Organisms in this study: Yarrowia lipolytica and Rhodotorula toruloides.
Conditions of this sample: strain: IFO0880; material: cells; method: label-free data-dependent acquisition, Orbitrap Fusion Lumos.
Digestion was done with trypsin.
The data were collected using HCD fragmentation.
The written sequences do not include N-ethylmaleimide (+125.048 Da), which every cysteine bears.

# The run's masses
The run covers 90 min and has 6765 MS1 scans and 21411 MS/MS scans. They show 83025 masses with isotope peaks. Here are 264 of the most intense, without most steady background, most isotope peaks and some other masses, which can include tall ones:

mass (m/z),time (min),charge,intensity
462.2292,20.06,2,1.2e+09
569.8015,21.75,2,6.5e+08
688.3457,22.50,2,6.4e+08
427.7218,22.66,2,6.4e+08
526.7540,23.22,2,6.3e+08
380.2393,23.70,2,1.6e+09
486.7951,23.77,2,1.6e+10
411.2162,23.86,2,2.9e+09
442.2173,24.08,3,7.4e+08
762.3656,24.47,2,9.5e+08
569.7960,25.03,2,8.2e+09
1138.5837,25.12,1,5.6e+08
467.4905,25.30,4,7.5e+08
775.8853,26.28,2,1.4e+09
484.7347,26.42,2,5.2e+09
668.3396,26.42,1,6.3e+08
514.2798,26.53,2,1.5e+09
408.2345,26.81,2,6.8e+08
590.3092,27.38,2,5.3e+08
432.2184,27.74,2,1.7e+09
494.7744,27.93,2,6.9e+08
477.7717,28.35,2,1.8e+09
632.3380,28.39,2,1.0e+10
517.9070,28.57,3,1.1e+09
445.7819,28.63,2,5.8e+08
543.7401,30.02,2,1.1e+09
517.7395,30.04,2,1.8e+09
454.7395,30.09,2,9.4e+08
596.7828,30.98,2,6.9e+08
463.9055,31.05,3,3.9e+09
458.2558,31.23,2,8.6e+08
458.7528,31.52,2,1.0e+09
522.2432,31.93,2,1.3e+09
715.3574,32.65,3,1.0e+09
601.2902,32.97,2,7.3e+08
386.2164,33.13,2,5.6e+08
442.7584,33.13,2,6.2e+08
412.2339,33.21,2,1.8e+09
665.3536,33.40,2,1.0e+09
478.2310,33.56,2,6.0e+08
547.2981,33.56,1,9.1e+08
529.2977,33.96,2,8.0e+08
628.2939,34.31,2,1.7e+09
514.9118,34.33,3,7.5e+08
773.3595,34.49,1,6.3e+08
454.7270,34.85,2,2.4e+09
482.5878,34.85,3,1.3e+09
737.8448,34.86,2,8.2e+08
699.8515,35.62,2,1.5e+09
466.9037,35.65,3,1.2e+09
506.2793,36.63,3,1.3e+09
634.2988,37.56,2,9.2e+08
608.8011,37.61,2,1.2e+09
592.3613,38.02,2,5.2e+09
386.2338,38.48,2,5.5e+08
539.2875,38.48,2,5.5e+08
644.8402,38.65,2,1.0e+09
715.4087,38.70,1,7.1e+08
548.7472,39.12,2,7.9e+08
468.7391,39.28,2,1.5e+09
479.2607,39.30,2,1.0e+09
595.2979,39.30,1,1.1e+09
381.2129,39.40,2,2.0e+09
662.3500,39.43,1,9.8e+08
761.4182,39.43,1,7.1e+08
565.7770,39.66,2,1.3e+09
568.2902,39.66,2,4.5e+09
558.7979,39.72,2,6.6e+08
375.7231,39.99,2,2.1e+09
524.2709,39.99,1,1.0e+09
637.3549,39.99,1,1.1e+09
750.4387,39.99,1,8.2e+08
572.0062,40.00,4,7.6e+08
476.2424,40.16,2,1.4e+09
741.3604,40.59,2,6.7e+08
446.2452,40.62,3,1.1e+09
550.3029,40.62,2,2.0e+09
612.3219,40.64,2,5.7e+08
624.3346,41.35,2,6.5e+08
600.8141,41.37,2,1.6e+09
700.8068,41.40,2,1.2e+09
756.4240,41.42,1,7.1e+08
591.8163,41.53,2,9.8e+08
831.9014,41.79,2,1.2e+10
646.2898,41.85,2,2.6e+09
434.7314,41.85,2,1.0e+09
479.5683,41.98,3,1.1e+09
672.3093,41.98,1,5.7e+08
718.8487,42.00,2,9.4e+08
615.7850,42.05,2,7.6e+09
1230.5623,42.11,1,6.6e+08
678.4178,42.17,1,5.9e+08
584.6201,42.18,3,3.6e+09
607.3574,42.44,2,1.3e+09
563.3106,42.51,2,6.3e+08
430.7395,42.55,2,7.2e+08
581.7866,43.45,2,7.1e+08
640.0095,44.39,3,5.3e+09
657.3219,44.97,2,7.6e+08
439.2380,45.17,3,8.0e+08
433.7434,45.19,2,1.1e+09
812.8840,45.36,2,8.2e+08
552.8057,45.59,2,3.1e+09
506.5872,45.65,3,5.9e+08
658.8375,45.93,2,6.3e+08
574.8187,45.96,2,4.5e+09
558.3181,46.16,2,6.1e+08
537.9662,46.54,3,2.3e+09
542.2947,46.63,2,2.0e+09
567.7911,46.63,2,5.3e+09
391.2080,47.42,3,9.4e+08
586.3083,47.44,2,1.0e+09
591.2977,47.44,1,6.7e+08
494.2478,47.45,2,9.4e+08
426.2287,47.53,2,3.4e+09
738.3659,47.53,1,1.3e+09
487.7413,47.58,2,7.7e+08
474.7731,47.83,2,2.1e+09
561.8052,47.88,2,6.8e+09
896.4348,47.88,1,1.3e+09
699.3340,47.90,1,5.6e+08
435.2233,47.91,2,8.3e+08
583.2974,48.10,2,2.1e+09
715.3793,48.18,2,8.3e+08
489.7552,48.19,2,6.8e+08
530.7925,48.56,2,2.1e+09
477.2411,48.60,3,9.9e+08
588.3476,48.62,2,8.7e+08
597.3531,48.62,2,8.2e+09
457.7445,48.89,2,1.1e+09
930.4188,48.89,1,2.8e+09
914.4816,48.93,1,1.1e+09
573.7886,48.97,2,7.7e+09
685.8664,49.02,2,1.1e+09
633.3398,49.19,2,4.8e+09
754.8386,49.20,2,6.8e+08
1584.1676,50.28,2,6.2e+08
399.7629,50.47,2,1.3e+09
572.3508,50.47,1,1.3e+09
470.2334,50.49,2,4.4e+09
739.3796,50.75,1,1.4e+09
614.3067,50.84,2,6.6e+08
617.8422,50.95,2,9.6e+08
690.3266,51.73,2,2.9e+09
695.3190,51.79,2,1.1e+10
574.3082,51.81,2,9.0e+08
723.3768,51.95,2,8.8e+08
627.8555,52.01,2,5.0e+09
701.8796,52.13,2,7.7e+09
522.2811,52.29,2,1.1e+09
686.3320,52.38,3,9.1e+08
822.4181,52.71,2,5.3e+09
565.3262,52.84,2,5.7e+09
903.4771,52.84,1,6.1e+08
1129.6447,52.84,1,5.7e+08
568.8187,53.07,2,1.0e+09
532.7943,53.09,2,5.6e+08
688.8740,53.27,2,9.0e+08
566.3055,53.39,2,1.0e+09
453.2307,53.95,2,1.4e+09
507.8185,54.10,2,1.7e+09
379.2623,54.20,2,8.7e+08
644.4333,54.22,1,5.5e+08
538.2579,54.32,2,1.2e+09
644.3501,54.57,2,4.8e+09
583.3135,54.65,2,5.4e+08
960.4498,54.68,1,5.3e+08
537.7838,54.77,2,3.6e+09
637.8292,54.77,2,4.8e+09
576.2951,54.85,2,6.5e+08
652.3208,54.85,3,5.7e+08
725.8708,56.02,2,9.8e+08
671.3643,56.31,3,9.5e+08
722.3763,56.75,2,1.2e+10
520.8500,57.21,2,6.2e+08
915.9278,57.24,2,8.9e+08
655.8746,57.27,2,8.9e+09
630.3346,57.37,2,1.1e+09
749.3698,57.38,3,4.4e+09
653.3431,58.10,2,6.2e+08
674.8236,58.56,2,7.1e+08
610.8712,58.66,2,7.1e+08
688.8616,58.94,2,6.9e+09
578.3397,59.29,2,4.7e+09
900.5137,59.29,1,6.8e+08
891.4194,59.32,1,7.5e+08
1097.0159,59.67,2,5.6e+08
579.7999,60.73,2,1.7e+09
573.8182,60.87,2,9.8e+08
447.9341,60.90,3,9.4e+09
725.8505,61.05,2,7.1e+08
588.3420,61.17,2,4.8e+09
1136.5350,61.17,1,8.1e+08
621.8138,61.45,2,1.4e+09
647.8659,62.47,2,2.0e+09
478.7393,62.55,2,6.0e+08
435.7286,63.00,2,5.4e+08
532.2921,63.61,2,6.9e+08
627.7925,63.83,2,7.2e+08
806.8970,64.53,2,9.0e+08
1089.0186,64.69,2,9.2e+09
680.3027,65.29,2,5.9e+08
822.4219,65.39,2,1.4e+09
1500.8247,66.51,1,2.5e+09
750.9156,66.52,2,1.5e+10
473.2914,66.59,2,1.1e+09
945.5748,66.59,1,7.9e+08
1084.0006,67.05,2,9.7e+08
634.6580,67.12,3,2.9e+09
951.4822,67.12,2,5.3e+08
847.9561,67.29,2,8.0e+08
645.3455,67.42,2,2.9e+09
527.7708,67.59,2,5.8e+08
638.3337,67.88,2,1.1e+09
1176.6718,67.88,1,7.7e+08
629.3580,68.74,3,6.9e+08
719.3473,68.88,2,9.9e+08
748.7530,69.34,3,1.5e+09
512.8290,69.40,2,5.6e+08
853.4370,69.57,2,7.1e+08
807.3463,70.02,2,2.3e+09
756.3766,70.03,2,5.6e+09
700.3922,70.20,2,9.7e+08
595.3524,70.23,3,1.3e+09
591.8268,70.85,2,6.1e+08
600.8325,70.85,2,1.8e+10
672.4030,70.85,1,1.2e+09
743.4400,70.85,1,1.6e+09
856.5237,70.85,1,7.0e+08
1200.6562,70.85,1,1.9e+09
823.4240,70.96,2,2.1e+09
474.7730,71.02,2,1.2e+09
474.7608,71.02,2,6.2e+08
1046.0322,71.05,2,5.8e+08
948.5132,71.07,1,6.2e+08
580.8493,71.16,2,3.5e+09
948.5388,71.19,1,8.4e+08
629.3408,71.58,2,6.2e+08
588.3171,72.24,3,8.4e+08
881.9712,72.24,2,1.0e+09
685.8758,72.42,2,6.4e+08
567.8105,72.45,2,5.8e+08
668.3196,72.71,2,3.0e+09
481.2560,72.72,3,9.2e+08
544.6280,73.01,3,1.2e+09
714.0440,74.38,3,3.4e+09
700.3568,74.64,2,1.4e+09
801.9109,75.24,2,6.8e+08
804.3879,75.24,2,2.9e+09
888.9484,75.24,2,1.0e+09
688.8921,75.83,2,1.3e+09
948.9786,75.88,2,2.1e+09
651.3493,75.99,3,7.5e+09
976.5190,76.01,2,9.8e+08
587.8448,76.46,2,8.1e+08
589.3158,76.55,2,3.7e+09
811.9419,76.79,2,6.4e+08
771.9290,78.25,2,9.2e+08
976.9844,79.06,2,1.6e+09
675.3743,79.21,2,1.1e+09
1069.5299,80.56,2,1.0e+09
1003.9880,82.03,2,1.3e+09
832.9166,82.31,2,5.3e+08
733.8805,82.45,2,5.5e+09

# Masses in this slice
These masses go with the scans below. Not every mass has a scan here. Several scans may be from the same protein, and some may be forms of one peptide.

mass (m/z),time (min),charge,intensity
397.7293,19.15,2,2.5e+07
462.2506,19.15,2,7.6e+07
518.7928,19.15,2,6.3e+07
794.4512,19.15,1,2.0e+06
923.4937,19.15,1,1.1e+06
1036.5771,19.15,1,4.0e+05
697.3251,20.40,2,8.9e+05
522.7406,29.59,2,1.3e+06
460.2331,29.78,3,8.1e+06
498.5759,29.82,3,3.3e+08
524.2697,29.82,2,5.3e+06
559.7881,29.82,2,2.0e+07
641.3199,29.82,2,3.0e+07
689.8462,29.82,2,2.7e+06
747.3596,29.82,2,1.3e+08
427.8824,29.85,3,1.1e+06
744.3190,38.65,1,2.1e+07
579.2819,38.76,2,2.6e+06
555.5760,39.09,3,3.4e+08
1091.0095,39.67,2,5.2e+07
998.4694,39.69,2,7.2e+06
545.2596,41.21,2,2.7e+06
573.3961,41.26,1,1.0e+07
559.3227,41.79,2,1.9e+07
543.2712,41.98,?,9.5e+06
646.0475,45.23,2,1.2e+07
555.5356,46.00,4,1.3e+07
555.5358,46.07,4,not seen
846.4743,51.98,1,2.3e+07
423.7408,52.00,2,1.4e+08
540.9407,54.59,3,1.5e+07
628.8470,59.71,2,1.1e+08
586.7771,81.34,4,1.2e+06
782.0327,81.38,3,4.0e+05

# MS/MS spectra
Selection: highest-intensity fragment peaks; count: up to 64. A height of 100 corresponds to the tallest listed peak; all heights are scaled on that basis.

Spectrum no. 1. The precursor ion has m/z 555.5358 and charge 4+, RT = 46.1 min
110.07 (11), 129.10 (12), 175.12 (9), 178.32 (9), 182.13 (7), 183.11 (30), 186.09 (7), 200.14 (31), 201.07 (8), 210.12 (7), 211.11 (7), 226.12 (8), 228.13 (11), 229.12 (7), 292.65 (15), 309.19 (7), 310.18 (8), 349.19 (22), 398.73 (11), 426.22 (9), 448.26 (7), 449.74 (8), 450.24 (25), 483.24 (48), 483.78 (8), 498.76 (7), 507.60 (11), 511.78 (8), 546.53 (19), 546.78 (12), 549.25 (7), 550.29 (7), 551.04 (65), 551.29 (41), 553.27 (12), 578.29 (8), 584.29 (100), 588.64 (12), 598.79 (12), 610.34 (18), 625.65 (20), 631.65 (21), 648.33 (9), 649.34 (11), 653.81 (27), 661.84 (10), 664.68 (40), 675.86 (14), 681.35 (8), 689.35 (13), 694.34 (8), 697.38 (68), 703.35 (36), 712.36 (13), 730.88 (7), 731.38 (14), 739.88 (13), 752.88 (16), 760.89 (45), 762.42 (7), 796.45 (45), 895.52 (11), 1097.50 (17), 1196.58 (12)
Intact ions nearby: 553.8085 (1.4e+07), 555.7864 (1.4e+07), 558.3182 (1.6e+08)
Peaks accounted for:
- Imm-H, 110.07
- y1, 175.12
- a2, 200.14
- b2-H2O, 210.12
- b2-NH3, 211.11
- b2, 228.13
- VE internal, 229.12
- y5²⁺, 292.65
- b3-H2O, 309.19
- b3-NH3, 310.18
- y6²⁺, 349.19
- y7²⁺, 398.73
- y3, 426.22
- y8²⁺, 448.26
- y4, 483.24
- y9²⁺, 483.78
- y18⁴⁺, 498.76
- y14³⁺, 507.60
- y15³⁺, 550.29
- p-H2O⁴⁺, 551.04
- p-NH3⁴⁺, 551.29
- b5-H2O, 553.27
- y5, 584.29
- y16³⁺, 588.64
- y17³⁺, 631.65
- b12-H2O²⁺, 653.81
- y12²⁺, 661.84
- y18³⁺, 664.68
- b6-H2O, 681.35
- y6, 697.38
- b13-H2O²⁺, 703.35
- b13²⁺, 712.36
- b14-H2O²⁺, 752.88
- y14²⁺, 760.89
- y7, 796.45
- y8, 895.52
Peptide: QVVEDKPTGACAVVITGHNR
Certainty: 99%
Could also be: n/a
Protein: Adenosine kinase (FGENESH: predicted gene_1.17, A0A0K3CAI2)

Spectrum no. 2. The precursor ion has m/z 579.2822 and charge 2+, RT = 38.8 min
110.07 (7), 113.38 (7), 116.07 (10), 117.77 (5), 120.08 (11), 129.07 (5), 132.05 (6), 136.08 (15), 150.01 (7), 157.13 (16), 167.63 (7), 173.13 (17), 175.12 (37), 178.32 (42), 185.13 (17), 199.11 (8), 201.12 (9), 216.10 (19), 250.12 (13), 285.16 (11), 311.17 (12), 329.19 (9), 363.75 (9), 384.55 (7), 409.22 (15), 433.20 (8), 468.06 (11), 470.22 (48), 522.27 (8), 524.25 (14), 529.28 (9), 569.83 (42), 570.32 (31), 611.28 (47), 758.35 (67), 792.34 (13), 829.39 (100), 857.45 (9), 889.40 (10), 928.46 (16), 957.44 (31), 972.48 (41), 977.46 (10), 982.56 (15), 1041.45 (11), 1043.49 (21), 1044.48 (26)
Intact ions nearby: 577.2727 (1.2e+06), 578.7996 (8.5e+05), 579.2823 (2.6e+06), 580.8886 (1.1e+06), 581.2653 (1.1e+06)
Peaks accounted for:
- Imm-F, 120.08
- Imm-Y, 136.08
- a2, 173.13
- y1, 175.12
- b2, 201.12
- SQ internal, 216.10
- b3-H2O, 311.17
- b3, 329.19
- y3, 409.22
- y8-H2O²⁺, 470.22
- y4, 524.25
- b5-H2O, 529.28
- y5, 611.28
- y6, 758.35
- y7, 829.39
- y8, 957.44
- y9, 1044.48
Peptide: LSQAFSDAYR
Certainty: 99%
Could also be: n/a
Protein: Eukaryotic translation initiation factor 3 subunit H (FGENESH: predicted gene_1.383, A0A0K3C769)

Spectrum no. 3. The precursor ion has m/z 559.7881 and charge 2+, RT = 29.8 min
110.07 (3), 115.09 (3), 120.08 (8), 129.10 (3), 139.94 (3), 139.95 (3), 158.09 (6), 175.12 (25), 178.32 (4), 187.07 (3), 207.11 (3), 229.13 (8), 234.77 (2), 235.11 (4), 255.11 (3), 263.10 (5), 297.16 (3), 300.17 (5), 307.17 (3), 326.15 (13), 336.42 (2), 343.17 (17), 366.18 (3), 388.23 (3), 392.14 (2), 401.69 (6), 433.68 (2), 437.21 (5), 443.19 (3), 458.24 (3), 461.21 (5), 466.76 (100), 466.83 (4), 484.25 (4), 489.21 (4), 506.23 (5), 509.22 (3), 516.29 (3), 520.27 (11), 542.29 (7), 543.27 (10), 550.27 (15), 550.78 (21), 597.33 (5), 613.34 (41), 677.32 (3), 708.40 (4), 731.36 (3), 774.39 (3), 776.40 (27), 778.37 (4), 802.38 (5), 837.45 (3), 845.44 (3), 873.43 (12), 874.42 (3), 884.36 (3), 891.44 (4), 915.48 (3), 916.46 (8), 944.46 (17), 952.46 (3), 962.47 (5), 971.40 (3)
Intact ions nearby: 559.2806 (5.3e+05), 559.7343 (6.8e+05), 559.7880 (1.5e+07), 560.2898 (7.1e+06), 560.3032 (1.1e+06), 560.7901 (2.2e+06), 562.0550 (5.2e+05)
Peaks accounted for:
- y1-NH3, 158.09
- y1, 175.12
- b2, 187.07
- y2-NH3, 229.13
- y3-NH3, 300.17
- y7²⁺, 307.17
- b3-NH3, 326.15
- b3, 343.17
- b7²⁺, 366.18
- y4, 388.23
- b8²⁺, 401.69
- b9²⁺, 437.21
- y9-NH3²⁺, 458.24
- y9²⁺, 466.76
- b4-NH3, 489.21
- b4, 506.23
- y6, 516.29
- p-H2O²⁺, 550.78
- y7, 613.34
- b7, 731.36
- a8, 774.39
- y8, 776.40
- b8, 802.38
- b9, 873.43
- y9-NH3, 915.48
- a10, 916.46
- b10, 944.46
Peptide: ADRYPGAAAAR
Certainty: 99%
Could also be: n/a
Protein: RHTO0S02e06788g1_1 (RHTO0S_02e06788g, A0A061AI23)

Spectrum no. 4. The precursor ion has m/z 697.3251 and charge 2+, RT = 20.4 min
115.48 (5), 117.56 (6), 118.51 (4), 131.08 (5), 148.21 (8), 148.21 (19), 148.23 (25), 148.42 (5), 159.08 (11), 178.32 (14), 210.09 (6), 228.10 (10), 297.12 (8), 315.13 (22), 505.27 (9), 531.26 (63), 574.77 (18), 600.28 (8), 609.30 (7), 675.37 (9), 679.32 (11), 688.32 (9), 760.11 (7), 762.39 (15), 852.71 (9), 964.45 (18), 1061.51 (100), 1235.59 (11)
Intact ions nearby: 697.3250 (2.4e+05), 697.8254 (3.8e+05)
Peaks accounted for:
- a2, 131.08
- b2, 159.08
- b3-H2O, 228.10
- b4-H2O, 315.13
- y5, 505.27
- y11²⁺, 531.26
- y12²⁺, 574.77
- y7, 675.37
- p-H2O²⁺, 688.32
- y8, 762.39
- y10, 964.45
- y11, 1061.51
Peptide: ASSSPSDSGLSSSPK
Certainty: 99%
Could also be: n/a
Protein: Adenosine kinase (FGENESH: predicted gene_1.17, A0A0K3CAI2)

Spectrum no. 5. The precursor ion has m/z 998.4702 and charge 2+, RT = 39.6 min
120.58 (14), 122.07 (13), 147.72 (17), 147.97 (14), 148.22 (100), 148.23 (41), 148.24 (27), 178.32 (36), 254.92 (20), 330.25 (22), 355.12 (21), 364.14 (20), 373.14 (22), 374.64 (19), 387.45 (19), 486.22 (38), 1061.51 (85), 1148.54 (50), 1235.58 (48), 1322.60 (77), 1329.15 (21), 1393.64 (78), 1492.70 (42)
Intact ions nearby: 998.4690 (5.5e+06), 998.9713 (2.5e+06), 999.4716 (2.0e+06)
Peaks accounted for:
- b4-H2O, 373.14
- b5-H2O, 486.22
- y11, 1061.51
- y12, 1148.54
- y13, 1235.58
- y14, 1322.60
- y15, 1393.64
- y16, 1492.70
Peptide: SDSTIVASSSPSDSGLSSSPK
Certainty: 90%
Could also be: n/a
Protein: Adenosine kinase (FGENESH: predicted gene_1.17, A0A0K3CAI2)

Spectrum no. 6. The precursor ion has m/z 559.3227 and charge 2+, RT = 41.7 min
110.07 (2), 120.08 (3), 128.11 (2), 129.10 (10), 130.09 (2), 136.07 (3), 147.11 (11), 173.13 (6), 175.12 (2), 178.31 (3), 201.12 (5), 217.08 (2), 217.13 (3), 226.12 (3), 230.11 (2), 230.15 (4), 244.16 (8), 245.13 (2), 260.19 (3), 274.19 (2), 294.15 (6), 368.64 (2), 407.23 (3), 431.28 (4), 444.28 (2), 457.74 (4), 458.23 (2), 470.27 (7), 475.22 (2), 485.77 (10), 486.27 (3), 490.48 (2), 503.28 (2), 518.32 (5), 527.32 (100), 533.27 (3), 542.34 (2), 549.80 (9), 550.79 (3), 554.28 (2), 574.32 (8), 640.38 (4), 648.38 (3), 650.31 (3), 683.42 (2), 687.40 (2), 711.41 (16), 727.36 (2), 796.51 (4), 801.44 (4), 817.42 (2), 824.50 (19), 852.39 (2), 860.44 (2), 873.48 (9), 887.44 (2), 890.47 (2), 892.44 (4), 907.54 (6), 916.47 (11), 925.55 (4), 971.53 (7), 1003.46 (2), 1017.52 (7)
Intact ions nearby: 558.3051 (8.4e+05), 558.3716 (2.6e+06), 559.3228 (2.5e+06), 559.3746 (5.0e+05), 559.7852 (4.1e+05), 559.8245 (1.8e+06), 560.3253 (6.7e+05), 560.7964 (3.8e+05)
Peaks accounted for:
- y1-H2O, 129.10
- y1-NH3, 130.09
- y1, 147.11
- y2-CH4SO, 230.15
- y2, 294.15
- y3, 407.23
- b4, 470.27
- b9²⁺, 486.27
- p-CH4SO²⁺, 527.32
- y5-NH3, 574.32
- b6, 640.38
- y6, 648.38
- a7, 683.42
- b7, 711.41
- a8, 796.51
- b8, 824.50
- b9-CH4SO, 907.54
- b9, 971.53
Peptide: VRVDGLALM(ox)K
Certainty: 98%
Could also be: n/a
Protein: Eukaryotic translation initiation factor 3 subunit H (FGENESH: predicted gene_1.383, A0A0K3C769)

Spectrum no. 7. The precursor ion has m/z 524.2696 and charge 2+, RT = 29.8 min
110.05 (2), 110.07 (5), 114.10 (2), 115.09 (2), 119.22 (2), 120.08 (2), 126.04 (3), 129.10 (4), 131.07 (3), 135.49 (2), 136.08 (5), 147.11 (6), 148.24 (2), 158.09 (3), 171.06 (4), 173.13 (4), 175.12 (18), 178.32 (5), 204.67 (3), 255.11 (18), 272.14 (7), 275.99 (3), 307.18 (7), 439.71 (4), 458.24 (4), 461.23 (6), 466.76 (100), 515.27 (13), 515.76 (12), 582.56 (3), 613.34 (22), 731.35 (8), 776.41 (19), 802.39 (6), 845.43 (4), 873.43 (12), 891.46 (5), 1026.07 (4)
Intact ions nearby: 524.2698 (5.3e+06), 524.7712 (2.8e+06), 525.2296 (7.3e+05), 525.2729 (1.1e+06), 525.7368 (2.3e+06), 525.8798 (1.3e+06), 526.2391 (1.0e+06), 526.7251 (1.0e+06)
Relative to scan 3, the neutral mass is about 71.04 Da lighter. The two peak together, so the shorter may have broken off the longer in the ion source. Shared peaks include that scan's y1, y7, y7²⁺, y8 and y9²⁺. Moved by the same mass: scan 3's b3 to 272.14 (b2 here), b8 to 731.35 (b7 here), b9 to 802.39 (b8 here), b10 to 873.43 (b9 here).
Peaks accounted for:
- Imm-Y, 136.08
- y1-NH3, 158.09
- y1, 175.12
- b2-NH3, 255.11
- b2, 272.14
- y7²⁺, 307.18
- y9-NH3²⁺, 458.24
- y9²⁺, 466.76
- p-H2O²⁺, 515.27
- p-NH3²⁺, 515.76
- y7, 613.34
- b7, 731.35
- y8, 776.41
- b8, 802.39
- a9, 845.43
- b9, 873.43
Peptide: DRYPGAAAAR
Certainty: 99%
Could also be: n/a
Protein: RHTO0S02e06788g1_1 (RHTO0S_02e06788g, A0A061AI23)

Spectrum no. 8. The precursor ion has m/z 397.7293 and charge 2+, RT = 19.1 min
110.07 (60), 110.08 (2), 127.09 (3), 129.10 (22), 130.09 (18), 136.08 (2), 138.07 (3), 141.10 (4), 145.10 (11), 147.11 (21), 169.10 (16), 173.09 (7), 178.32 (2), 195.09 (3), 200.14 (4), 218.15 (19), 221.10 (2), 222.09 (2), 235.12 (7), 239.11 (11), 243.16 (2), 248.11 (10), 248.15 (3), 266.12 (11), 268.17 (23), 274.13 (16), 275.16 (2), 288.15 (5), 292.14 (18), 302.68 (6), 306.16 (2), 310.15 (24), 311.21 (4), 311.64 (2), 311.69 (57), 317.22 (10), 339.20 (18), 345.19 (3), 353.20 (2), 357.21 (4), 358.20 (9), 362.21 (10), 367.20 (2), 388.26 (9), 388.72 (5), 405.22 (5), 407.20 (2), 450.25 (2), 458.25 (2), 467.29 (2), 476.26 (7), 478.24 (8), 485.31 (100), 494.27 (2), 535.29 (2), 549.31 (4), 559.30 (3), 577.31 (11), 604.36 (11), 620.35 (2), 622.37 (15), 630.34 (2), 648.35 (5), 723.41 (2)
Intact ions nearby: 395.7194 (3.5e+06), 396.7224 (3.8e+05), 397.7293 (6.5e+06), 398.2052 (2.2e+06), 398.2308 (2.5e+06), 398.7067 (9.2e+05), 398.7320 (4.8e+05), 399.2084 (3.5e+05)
Peaks accounted for:
- Imm-H, 110.07
- y1-H2O, 129.10
- y1-NH3, 130.09
- PA-CO internal, 141.10
- a2, 145.10
- y1, 147.11
- PA internal, 169.10
- b2, 173.09
- y2-H2O, 200.14
- y2, 218.15
- TH-H2O internal, 221.10
- HP internal, 235.12
- TH internal, 239.11
- y5²⁺, 243.16
- PAV internal, 268.17
- b3-H2O, 292.14
- HPA internal, 306.16
- b3, 310.15
- y6²⁺, 311.69
- y3, 317.22
- PAVA internal, 339.20
- y7-H2O²⁺, 353.20
- y7²⁺, 362.21
- y4, 388.26
- p-H2O²⁺, 388.72
- HPAV internal, 405.22
- b4, 407.20
- a5, 450.25
- b5, 478.24
- y5, 485.31
- a6, 549.31
- b6-H2O, 559.30
- b6, 577.31
- a7, 620.35
- y6, 622.37
- b7-H2O, 630.34
- b7, 648.35
- y7, 723.41
Peptide: ATHPAVAK
Certainty: 99%
Could also be: n/a
Protein: Eukaryotic translation initiation factor 3 subunit H (FGENESH: predicted gene_1.383, A0A0K3C769)

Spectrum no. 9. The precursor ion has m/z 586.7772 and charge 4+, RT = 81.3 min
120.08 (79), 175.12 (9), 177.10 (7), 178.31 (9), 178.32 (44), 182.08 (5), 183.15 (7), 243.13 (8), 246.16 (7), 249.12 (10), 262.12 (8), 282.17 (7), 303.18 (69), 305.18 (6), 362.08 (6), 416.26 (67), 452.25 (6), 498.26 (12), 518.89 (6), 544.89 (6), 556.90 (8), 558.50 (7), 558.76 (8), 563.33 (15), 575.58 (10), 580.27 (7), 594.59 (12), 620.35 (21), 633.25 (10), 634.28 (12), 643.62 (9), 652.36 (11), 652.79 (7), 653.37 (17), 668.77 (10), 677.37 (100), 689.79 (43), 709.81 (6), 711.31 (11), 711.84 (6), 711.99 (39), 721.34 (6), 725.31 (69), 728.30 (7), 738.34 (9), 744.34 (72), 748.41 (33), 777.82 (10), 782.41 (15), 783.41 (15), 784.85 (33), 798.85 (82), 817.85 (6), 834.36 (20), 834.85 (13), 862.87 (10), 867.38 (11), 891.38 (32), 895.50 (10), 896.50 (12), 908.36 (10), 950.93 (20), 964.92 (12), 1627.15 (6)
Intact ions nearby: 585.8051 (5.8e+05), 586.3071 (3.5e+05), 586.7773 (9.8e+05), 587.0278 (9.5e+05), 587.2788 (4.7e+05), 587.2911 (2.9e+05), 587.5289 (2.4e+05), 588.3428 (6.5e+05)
Peaks accounted for:
- Imm-F, 120.08
- y1, 175.12
- a2, 183.15
- y2, 246.16
- GGF internal, 262.12
- y5²⁺, 282.17
- y3, 303.18
- y4, 416.26
- b5, 498.26
- y23⁴⁺, 558.50
- y23⁴⁺ 13C, 558.76
- y5, 563.33
- y6, 620.35
- y14²⁺, 652.79
- y7, 677.37
- y15²⁺, 709.81
- y8, 748.41
- y17²⁺, 817.85
- y18²⁺, 867.38
- y20-NH3²⁺, 950.93
Peptide: LPSEAIVDTNGAGDAFAGGFLGAR + a calcium ion in place of two protons (+37.947 Da) (site open)
Certainty: 90%
Could also be: n/a
Protein: Adenosine kinase (FGENESH: predicted gene_1.17, A0A0K3CAI2)

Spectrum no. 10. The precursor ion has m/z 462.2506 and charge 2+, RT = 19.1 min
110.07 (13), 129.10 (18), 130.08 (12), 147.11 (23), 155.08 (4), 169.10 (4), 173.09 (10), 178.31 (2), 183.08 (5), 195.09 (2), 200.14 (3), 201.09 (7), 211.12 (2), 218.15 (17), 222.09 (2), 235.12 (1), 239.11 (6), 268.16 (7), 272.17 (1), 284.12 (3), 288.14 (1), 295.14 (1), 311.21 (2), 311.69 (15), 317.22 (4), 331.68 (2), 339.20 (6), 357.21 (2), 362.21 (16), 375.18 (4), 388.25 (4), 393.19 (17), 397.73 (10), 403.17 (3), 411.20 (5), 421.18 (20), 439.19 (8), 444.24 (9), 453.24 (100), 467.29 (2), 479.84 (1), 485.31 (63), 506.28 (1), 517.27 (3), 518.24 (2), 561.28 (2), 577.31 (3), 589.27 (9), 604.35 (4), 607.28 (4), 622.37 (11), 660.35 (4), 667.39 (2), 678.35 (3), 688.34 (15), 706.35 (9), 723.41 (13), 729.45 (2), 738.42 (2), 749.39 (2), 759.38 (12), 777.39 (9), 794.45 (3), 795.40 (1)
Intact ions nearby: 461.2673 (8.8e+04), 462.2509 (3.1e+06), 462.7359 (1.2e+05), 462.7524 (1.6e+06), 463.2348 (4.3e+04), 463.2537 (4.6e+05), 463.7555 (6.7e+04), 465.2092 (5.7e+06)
Against scan 8, this peptide measures about 129.04 Da heavier. The two peak together, so the shorter may have broken off the longer in the ion source. Shared peaks include that scan's y2, y3, y4, y5, y6, y6²⁺, y7 and y7²⁺. Shifted by that mass: scan 8's b3 to 439.19 (b4 here), b5 to 607.28 (b6 here), b6 to 706.35 (b7 here), b7 to 777.39 (b8 here).
Peaks accounted for:
- Imm-H, 110.07
- y1-H2O, 129.10
- y1-NH3, 130.08
- y1, 147.11
- PA internal, 169.10
- a2, 173.09
- b2-H2O, 183.08
- y2-H2O, 200.14
- b2, 201.09
- TH-CO internal, 211.12
- y2, 218.15
- HP internal, 235.12
- TH internal, 239.11
- PAV internal, 268.16
- b3-H2O, 284.12
- b6-H2O²⁺, 295.14
- y6²⁺, 311.69
- y3, 317.22
- PAVA internal, 339.20
- y7²⁺, 362.21
- y4, 388.25
- y8²⁺, 397.73
- a4, 411.20
- b4-H2O, 421.18
- b4, 439.19
- p-H2O²⁺, 453.24
- y5, 485.31
- b5-H2O, 518.24
- b6-H2O, 589.27
- b6, 607.28
- y6, 622.37
- a7, 678.35
- b7-H2O, 688.34
- b7, 706.35
- y7, 723.41
- a8, 749.39
- b8-H2O, 759.38
- b8, 777.39
- y8, 794.45
Peptide: EATHPAVAK
Certainty: 99%
Could also be: n/a
Protein: Eukaryotic translation initiation factor 3 subunit H (FGENESH: predicted gene_1.383, A0A0K3C769)

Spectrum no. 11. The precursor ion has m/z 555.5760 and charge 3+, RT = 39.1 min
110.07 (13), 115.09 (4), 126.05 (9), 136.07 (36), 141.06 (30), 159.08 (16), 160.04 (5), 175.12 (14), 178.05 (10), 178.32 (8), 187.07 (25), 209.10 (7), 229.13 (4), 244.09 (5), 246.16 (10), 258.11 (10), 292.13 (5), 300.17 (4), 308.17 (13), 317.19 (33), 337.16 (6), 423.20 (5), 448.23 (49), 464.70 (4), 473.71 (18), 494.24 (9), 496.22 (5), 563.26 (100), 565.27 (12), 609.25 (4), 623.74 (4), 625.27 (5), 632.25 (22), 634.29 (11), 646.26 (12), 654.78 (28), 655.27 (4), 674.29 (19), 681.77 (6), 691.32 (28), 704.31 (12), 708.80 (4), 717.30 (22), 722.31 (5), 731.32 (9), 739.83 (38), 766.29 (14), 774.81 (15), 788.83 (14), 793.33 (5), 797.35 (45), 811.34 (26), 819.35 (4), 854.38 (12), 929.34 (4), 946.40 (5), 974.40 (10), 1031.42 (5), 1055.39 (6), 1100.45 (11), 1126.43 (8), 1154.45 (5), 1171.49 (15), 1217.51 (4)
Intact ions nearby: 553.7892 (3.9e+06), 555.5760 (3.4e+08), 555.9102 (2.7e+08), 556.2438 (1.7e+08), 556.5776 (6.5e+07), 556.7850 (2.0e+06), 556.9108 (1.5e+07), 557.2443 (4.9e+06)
Peaks accounted for: no assignments
Peptide: not identified

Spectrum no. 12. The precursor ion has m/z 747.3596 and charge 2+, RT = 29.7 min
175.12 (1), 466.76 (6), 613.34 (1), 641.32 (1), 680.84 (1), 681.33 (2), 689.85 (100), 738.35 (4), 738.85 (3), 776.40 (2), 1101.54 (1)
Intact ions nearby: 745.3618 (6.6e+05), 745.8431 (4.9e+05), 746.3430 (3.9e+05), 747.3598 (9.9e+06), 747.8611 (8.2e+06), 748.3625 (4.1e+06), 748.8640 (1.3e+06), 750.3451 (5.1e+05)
Against scan 3, this peptide measures about 375.14 Da heavier. The two peak together, so the shorter may have broken off the longer in the ion source. Recurring here: scan 3's y1, y7, y8 and y9²⁺.
Peaks accounted for:
- y1, 175.12
- y9²⁺, 466.76
- y7, 613.34
- y12²⁺, 641.32
- y13-H2O²⁺, 680.84
- y13-NH3²⁺, 681.33
- y13²⁺, 689.85
- p-H2O²⁺, 738.35
- p-NH3²⁺, 738.85
- y8, 776.40
- y11-NH3, 1101.54
Peptide: DPYADRYPGAAAAR
Certainty: 90%
Could also be: n/a
Protein: RHTO0S02e06788g1_1 (RHTO0S_02e06788g, A0A061AI23)

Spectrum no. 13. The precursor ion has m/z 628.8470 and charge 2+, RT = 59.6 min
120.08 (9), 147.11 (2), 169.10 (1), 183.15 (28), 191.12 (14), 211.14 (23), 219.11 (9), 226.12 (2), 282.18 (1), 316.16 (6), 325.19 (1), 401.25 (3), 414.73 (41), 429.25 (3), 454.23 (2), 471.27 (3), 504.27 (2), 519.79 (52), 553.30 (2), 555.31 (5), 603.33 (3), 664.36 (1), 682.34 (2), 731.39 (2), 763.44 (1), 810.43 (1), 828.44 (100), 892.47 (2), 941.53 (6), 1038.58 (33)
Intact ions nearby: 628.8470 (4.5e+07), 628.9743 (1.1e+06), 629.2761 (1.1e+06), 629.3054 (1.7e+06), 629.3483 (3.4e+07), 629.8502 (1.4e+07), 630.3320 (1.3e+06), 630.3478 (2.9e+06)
Peaks accounted for:
- Imm-F, 120.08
- y1, 147.11
- AP internal, 169.10
- PL-CO internal, 183.15
- a2, 191.12
- PL internal, 211.14
- b2, 219.11
- PQ internal, 226.12
- APL internal, 282.18
- b3, 316.16
- PQV internal, 325.19
- a4, 401.25
- y7²⁺, 414.73
- b4, 429.25
- PQVE internal, 454.23
- y8²⁺, 471.27
- y4, 504.27
- y9²⁺, 519.79
- PQVEV internal, 553.30
- y10²⁺, 555.31
- y5, 603.33
- PQVEVE internal, 682.34
- y6, 731.39
- y7-H2O, 810.43
- y7, 828.44
- y8, 941.53
- y9, 1038.58
Peptide: FAPLPQVEVEK
Certainty: 99%
Could also be: n/a
Protein: Replication factor C subunit 3 (FGENESH: predicted gene_5.155, A0A0K3CAH1)

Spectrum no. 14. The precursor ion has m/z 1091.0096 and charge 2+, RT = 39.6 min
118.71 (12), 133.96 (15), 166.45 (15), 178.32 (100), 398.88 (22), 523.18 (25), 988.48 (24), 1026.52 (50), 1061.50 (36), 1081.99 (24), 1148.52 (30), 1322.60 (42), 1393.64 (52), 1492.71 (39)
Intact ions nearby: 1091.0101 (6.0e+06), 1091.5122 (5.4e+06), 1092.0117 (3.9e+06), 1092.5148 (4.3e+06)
Relative to scan 5, this peptide measures about 185.08 Da heavier. The two peak together, so the shorter may have broken off the longer in the ion source. The peaks in common include that scan's y11, y12, y14, y15 and y16.
Peaks accounted for:
- y11, 1061.50
- p-H2O²⁺, 1081.99
- y12, 1148.52
- y14, 1322.60
- y15, 1393.64
- y16, 1492.71
Peptide: QGSDSTIVASSSPSDSGLSSSPK
Certainty: 60%
Could also be: n/a
Protein: Adenosine kinase (FGENESH: predicted gene_1.17, A0A0K3CAI2), if the peptide is right

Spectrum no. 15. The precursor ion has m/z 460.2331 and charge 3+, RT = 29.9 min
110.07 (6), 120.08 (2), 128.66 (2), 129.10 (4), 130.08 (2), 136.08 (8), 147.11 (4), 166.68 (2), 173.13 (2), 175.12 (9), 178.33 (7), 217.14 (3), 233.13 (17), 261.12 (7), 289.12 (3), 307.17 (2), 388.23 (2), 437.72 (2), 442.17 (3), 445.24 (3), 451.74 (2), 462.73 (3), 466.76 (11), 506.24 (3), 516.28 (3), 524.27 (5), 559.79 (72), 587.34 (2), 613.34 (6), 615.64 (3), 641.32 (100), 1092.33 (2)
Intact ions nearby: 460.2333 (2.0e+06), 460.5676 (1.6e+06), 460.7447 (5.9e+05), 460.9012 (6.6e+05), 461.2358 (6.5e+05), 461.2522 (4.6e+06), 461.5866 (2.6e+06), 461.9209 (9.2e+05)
Against scan 12, this peptide measures about 115.03 Da lighter. The peaks in common include that scan's y1, y7, y9²⁺ and y12²⁺.
Peaks accounted for:
- Imm-Y, 136.08
- y1, 175.12
- a2, 233.13
- b2, 261.12
- y7²⁺, 307.17
- y4, 388.23
- y9²⁺, 466.76
- y6, 516.28
- y10²⁺, 524.27
- y11²⁺, 559.79
- y7, 613.34
- y12²⁺, 641.32
Peptide: PYADRYPGAAAAR
Certainty: 99%
Could also be: n/a
Protein: RHTO0S02e06788g1_1 (RHTO0S_02e06788g, A0A061AI23)

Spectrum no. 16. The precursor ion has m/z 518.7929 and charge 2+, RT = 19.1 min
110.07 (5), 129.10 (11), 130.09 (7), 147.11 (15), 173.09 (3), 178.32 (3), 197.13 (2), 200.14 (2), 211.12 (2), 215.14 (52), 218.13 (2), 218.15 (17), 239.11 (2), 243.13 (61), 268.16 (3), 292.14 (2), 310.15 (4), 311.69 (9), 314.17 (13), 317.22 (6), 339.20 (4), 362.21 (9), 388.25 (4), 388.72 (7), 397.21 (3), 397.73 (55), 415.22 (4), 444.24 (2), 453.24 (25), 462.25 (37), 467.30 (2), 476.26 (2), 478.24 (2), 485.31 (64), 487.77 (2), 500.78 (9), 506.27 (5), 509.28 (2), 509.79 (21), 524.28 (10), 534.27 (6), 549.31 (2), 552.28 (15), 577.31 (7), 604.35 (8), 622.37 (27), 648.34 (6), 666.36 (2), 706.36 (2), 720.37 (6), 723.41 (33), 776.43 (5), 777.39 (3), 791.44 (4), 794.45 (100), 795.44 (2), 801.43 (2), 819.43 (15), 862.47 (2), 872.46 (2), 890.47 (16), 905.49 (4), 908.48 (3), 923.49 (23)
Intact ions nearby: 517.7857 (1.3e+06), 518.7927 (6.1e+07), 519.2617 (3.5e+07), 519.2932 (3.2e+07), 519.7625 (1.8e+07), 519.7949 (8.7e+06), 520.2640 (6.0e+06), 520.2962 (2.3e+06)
Relative to scan 10, the neutral mass is about 113.08 Da heavier. The two peak together, so the shorter may have broken off the longer in the ion source. The peaks in common include that scan's y4, y5, y6, y6²⁺, y7, y7²⁺, y8 and y8²⁺. Moved by the same mass: that scan's b2 to 314.17 (b3 here), b4 to 552.28 (b5 here), b6 to 720.37 (b7 here), b7 to 819.43 (b8 here), b8 to 890.47 (b9 here).
Peaks accounted for:
- Imm-H, 110.07
- y1-H2O, 129.10
- y1-NH3, 130.09
- y1, 147.11
- AT internal, 173.09
- y2-H2O, 200.14
- TH-CO internal, 211.12
- a2, 215.14
- y2, 218.15
- TH internal, 239.11
- b2, 243.13
- PAV internal, 268.16
- ATH-H2O internal, 292.14
- ATH internal, 310.15
- y6²⁺, 311.69
- b3, 314.17
- y3, 317.22
- PAVA internal, 339.20
- y7²⁺, 362.21
- y4, 388.25
- y8-H2O²⁺, 388.72
- b4-H2O, 397.21
- y8²⁺, 397.73
- b4, 415.22
- y9-H2O²⁺, 453.24
- y9²⁺, 462.25
- y5, 485.31
- p-H2O²⁺, 509.79
- a5, 524.28
- b5-H2O, 534.27
- b5, 552.28
- y6, 622.37
- b7, 720.37
- y7, 723.41
- y8-H2O, 776.43
- a8, 791.44
- y8, 794.45
- b8, 819.43
- a9, 862.47
- b9-H2O, 872.46
- b9, 890.47
- y9-H2O, 905.49
- y9, 923.49
Peptide: LEATHPAVAK
Certainty: 99%
Could also be: n/a
Protein: Eukaryotic translation initiation factor 3 subunit H (FGENESH: predicted gene_1.383, A0A0K3C769)

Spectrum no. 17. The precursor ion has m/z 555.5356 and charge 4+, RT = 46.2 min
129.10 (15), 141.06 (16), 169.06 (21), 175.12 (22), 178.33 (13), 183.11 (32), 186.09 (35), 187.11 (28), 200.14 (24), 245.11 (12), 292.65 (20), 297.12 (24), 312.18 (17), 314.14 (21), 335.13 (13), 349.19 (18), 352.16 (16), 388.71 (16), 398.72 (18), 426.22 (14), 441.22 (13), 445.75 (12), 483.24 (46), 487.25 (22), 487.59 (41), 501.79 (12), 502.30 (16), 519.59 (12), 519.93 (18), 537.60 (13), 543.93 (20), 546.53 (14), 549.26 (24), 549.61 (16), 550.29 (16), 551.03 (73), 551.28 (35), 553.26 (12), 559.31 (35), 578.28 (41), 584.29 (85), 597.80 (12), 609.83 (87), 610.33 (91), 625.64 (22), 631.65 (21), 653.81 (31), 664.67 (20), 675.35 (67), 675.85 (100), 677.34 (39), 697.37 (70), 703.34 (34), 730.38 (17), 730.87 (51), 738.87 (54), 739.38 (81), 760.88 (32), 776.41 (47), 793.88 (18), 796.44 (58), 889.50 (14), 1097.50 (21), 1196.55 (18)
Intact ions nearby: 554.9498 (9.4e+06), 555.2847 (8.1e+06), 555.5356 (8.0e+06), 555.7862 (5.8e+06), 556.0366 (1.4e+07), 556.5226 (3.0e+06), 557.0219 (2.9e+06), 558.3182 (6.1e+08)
The same precursor as scan 1 and at about the same time. Shared peaks include that scan's y6, y6²⁺, y7, y7²⁺, y14²⁺, y15³⁺, y17³⁺ and y18³⁺.
Peaks accounted for:
- y1, 175.12
- a2, 200.14
- y5²⁺, 292.65
- y6²⁺, 349.19
- y7²⁺, 398.72
- y3, 426.22
- y4, 483.24
- y15³⁺, 550.29
- p-H2O⁴⁺, 551.03
- p-NH3⁴⁺, 551.28
- b5-H2O, 553.26
- y5, 584.29
- y10²⁺, 597.80
- y17³⁺, 631.65
- b12-H2O²⁺, 653.81
- y18³⁺, 664.67
- y6, 697.37
- b13-H2O²⁺, 703.34
- y14²⁺, 760.88
- y7, 796.44
Peptide: QVVEDKPTGACAVVITGHNR
Certainty: 99%
Could also be: n/a
Protein: Adenosine kinase (FGENESH: predicted gene_1.17, A0A0K3CAI2)

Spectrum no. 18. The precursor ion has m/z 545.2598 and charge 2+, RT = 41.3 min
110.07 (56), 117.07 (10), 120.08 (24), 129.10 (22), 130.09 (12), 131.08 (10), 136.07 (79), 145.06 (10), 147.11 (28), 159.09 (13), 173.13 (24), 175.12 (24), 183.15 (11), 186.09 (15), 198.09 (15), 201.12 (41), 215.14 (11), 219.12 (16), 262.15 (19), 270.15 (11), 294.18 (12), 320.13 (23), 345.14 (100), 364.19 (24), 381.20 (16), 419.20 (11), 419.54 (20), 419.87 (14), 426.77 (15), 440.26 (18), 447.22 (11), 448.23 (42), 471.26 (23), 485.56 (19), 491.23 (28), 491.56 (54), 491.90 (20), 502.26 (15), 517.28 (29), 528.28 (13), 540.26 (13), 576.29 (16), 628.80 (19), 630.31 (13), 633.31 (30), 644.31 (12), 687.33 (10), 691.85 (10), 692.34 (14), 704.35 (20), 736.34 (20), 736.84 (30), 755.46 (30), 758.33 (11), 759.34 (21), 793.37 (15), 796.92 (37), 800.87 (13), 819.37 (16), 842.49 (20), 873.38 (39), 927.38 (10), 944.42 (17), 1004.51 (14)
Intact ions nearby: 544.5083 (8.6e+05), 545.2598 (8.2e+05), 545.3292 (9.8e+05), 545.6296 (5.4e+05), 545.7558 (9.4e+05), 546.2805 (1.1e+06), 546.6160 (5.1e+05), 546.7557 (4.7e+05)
Peaks accounted for: no assignments
Peptide: no confident match

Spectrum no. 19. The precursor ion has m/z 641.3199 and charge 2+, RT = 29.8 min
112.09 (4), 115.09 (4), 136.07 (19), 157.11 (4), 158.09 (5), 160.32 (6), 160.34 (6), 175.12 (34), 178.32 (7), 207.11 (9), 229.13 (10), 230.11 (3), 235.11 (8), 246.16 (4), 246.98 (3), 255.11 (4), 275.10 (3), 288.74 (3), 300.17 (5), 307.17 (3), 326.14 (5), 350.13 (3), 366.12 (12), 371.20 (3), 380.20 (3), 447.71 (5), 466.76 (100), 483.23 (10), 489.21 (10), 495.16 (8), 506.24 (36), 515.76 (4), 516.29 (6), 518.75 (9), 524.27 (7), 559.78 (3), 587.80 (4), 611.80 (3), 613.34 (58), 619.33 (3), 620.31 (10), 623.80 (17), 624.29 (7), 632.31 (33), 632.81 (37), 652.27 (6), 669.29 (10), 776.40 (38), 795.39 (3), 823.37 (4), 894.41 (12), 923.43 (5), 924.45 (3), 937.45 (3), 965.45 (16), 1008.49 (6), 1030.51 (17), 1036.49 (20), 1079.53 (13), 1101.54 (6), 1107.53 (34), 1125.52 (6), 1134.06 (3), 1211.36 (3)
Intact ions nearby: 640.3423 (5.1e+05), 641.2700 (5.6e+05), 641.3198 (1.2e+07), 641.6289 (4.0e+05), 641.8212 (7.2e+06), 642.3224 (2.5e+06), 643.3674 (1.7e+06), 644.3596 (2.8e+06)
Relative to scan 15, the neutral mass is about 97.05 Da lighter. The peaks in common include scan 15's y1, y6, y7, y7²⁺, y9²⁺, y10²⁺ and y11²⁺.
Peaks accounted for:
- Imm-R-NH3, 112.09
- Imm-Y, 136.07
- y1-H2O, 157.11
- y1-NH3, 158.09
- y1, 175.12
- a2, 207.11
- y2-NH3, 229.13
- b2, 235.11
- y2, 246.16
- y3-NH3, 300.17
- y7²⁺, 307.17
- b3, 350.13
- y4-NH3, 371.20
- y8-NH3²⁺, 380.20
- b8²⁺, 447.71
- y9²⁺, 466.76
- b9²⁺, 483.23
- b4-NH3, 489.21
- b4, 506.24
- y10-NH3²⁺, 515.76
- y6, 516.29
- b10²⁺, 518.75
- y10²⁺, 524.27
- y11²⁺, 559.78
- y7, 613.34
- p-H2O²⁺, 632.31
- p-NH3²⁺, 632.81
- b5-NH3, 652.27
- b5, 669.29
- y8, 776.40
- b7, 823.37
- b8, 894.41
- a9, 937.45
- b9, 965.45
- a10, 1008.49
- y10-NH3, 1030.51
- b10, 1036.49
- a11, 1079.53
- y11-NH3, 1101.54
- b11, 1107.53
Peptide: YADRYPGAAAAR
Certainty: 99%
Could also be: n/a
Protein: RHTO0S02e06788g1_1 (RHTO0S_02e06788g, A0A061AI23)

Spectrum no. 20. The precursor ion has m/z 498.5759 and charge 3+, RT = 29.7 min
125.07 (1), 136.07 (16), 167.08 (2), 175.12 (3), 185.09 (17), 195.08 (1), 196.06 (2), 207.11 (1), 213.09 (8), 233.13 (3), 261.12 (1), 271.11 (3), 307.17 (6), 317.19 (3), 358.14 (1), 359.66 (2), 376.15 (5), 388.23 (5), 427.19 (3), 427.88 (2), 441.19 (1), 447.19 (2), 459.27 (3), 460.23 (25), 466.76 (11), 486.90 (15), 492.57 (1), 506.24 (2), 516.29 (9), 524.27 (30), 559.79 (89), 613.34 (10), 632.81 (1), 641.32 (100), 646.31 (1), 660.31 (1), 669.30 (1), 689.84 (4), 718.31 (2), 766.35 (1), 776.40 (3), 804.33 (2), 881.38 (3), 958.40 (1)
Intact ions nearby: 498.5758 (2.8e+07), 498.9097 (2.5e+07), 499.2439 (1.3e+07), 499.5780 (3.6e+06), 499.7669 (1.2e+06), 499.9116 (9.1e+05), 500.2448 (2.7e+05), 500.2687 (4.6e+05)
The same neutral mass as scan 12, in a different charge state and at about the same time. Recurring here: scan 12's y1, y7, y8, y9²⁺, y12²⁺ and y13²⁺.
Peaks accounted for:
- Imm-Y, 136.07
- y1, 175.12
- a2, 185.09
- b2-H2O, 195.08
- b2, 213.09
- PY-CO internal, 233.13
- PY internal, 261.12
- y7²⁺, 307.17
- y3, 317.19
- b3-H2O, 358.14
- b6²⁺, 359.66
- b3, 376.15
- y4, 388.23
- y12³⁺, 427.88
- b7²⁺, 441.19
- b4, 447.19
- y5, 459.27
- y13³⁺, 460.23
- y9²⁺, 466.76
- p-H2O³⁺, 492.57
- YADR internal, 506.24
- y6, 516.29
- y10²⁺, 524.27
- y11²⁺, 559.79
- y7, 613.34
- y12-NH3²⁺, 632.81
- y12²⁺, 641.32
- b13²⁺, 660.31
- y13²⁺, 689.84
- b6, 718.31
- PYADRY internal, 766.35
- y8, 776.40
- b7, 881.38
Peptide: DPYADRYPGAAAAR
Certainty: 99%
Could also be: n/a
Protein: RHTO0S02e06788g1_1 (RHTO0S_02e06788g, A0A061AI23)

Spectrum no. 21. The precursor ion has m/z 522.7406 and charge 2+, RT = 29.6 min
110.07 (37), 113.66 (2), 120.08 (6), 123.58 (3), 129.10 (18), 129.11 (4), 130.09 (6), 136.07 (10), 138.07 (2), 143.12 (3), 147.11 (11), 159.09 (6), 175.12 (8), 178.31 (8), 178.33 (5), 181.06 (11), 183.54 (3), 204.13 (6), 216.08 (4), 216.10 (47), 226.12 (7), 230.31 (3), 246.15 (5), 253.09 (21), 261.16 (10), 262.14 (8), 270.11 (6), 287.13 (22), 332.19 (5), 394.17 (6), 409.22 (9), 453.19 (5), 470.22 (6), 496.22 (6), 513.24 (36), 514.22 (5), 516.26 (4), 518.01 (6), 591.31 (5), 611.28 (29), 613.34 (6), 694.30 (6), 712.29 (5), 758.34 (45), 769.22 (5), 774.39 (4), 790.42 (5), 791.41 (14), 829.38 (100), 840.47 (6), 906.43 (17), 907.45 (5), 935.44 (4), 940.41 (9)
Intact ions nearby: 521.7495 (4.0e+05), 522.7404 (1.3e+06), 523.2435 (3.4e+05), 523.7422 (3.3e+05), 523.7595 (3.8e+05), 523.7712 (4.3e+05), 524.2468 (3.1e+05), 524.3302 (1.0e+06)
Relative to scan 2, the neutral mass is about 113.08 Da lighter. Recurring here: scan 2's y1, y3, y5, y6 and y7. Moved by the same mass: that scan's b3 to 216.10 (b2 here).
Peaks accounted for:
- Imm-F, 120.08
- Imm-Y, 136.07
- y1, 175.12
- b2, 216.10
- b3, 287.13
- y3, 409.22
- y8-H2O²⁺, 470.22
- p-NH3²⁺, 514.22
- y5, 611.28
- y6, 758.34
- y7, 829.38
- y8-NH3, 940.41
Peptide: SQAFSDAYR
Certainty: 98%
Could also be: n/a
Protein: Eukaryotic translation initiation factor 3 subunit H (FGENESH: predicted gene_1.383, A0A0K3C769)

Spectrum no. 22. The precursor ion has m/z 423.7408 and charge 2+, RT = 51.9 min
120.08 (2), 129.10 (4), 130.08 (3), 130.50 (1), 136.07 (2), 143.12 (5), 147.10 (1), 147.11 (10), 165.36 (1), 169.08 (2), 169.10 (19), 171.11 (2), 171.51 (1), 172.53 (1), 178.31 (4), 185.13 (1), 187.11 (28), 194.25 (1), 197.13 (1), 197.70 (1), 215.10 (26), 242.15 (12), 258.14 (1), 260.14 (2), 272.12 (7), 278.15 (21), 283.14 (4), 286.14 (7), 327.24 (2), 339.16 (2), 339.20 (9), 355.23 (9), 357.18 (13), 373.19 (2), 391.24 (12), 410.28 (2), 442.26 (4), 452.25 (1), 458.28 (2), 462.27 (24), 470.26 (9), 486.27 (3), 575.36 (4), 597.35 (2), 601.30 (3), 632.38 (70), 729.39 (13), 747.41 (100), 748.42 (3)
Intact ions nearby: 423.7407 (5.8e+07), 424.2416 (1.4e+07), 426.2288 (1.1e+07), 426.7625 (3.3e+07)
Peaks accounted for:
- y1-H2O, 129.10
- y1-NH3, 130.08
- GL-CO internal, 143.12
- y1, 147.11
- GL internal, 171.11
- LA internal, 185.13
- a2, 187.11
- b2, 215.10
- GLA internal, 242.15
- y2-H2O, 260.14
- b3, 272.12
- y2, 278.15
- DGL internal, 286.14
- GLAL internal, 355.23
- DGLA internal, 357.18
- y3, 391.24
- y4, 462.27
- y5, 575.36
- y6, 632.38
- y7-H2O, 729.39
- y7, 747.41
Peptide: VDGLALMK
Certainty: 99%
Could also be: n/a
Protein: Eukaryotic translation initiation factor 3 subunit H (FGENESH: predicted gene_1.383, A0A0K3C769)

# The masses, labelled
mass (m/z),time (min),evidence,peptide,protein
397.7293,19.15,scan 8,ATHPAVAK,Eukaryotic translation initiation factor 3 subunit H (A0A0K3C769)
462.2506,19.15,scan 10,EATHPAVAK,Eukaryotic translation initiation factor 3 subunit H (A0A0K3C769)
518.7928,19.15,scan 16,LEATHPAVAK,Eukaryotic translation initiation factor 3 subunit H (A0A0K3C769)
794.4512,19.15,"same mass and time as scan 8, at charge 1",ATHPAVAK,Eukaryotic translation initiation factor 3 subunit H (A0A0K3C769)
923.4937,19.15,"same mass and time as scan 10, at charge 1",EATHPAVAK,Eukaryotic translation initiation factor 3 subunit H (A0A0K3C769)
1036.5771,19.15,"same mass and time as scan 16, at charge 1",LEATHPAVAK,Eukaryotic translation initiation factor 3 subunit H (A0A0K3C769)
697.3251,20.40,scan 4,ASSSPSDSGLSSSPK,Adenosine kinase (A0A0K3CAI2)
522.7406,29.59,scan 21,SQAFSDAYR,Eukaryotic translation initiation factor 3 subunit H (A0A0K3C769)
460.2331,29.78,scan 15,PYADRYPGAAAAR,RHTO0S02e06788g1_1 (A0A061AI23)
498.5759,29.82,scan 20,DPYADRYPGAAAAR,RHTO0S02e06788g1_1 (A0A061AI23)
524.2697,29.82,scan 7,DRYPGAAAAR,RHTO0S02e06788g1_1 (A0A061AI23)
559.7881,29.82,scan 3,ADRYPGAAAAR,RHTO0S02e06788g1_1 (A0A061AI23)
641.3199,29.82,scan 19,YADRYPGAAAAR,RHTO0S02e06788g1_1 (A0A061AI23)
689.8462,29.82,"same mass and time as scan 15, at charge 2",PYADRYPGAAAAR,RHTO0S02e06788g1_1 (A0A061AI23)
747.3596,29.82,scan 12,DPYADRYPGAAAAR,RHTO0S02e06788g1_1 (A0A061AI23)
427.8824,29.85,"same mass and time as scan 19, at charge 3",YADRYPGAAAAR,RHTO0S02e06788g1_1 (A0A061AI23)
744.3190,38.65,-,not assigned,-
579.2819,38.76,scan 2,LSQAFSDAYR,Eukaryotic translation initiation factor 3 subunit H (A0A0K3C769)
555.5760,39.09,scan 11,not assigned,-
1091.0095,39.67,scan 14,QGSDSTIVASSSPSDSGLSSSPK (uncertain),"Adenosine kinase (A0A0K3CAI2), if the peptide is right"
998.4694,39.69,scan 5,SDSTIVASSSPSDSGLSSSPK,Adenosine kinase (A0A0K3CAI2)
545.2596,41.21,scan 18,not assigned,-
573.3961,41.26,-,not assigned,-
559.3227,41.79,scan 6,VRVDGLALM(ox)K,Eukaryotic translation initiation factor 3 subunit H (A0A0K3C769)
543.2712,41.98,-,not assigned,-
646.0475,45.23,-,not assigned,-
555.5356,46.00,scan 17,QVVEDKPTGACAVVITGHNR,Adenosine kinase (A0A0K3CAI2)
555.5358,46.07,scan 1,QVVEDKPTGACAVVITGHNR,Adenosine kinase (A0A0K3CAI2)
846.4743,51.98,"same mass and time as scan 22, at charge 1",VDGLALMK,Eukaryotic translation initiation factor 3 subunit H (A0A0K3C769)
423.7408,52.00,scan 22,VDGLALMK,Eukaryotic translation initiation factor 3 subunit H (A0A0K3C769)
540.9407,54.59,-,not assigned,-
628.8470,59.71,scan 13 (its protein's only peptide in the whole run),FAPLPQVEVEK,Replication factor C subunit 3 (A0A0K3CAH1) (rests on one peptide)
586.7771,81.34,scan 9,LPSEAIVDTNGAGDAFAGGFLGAR + a calcium ion in place of two protons (+37.947 Da) (site open),Adenosine kinase (A0A0K3CAI2)
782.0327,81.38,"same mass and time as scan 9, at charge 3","LPSEAIVDTNGAGDAFAGGFLGAR, carrying a calcium ion in place of two protons (+37.947 Da) at an undetermined site",Adenosine kinase (A0A0K3CAI2)

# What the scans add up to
- Scans 1, 4, 5, 9 and 17: 4 peptides of Adenosine kinase (FGENESH: predicted gene_1.17, A0A0K3CAI2). These scans cover residues 110-129, 264-284 and 291-314 of its 350 residues. Scan 14 may belong here too.
- Scans 2, 6, 8, 10, 16, 21 and 22: 7 peptides of Eukaryotic translation initiation factor 3 subunit H (FGENESH: predicted gene_1.383, A0A0K3C769). These scans cover residues 48-57, 236-245 and 359-368 of its 445 residues.
- Scans 3, 7, 12, 15, 19 and 20: 5 peptides of RHTO0S02e06788g1_1 (RHTO0S_02e06788g, A0A061AI23). These scans cover residues 376-389 of its 529 residues.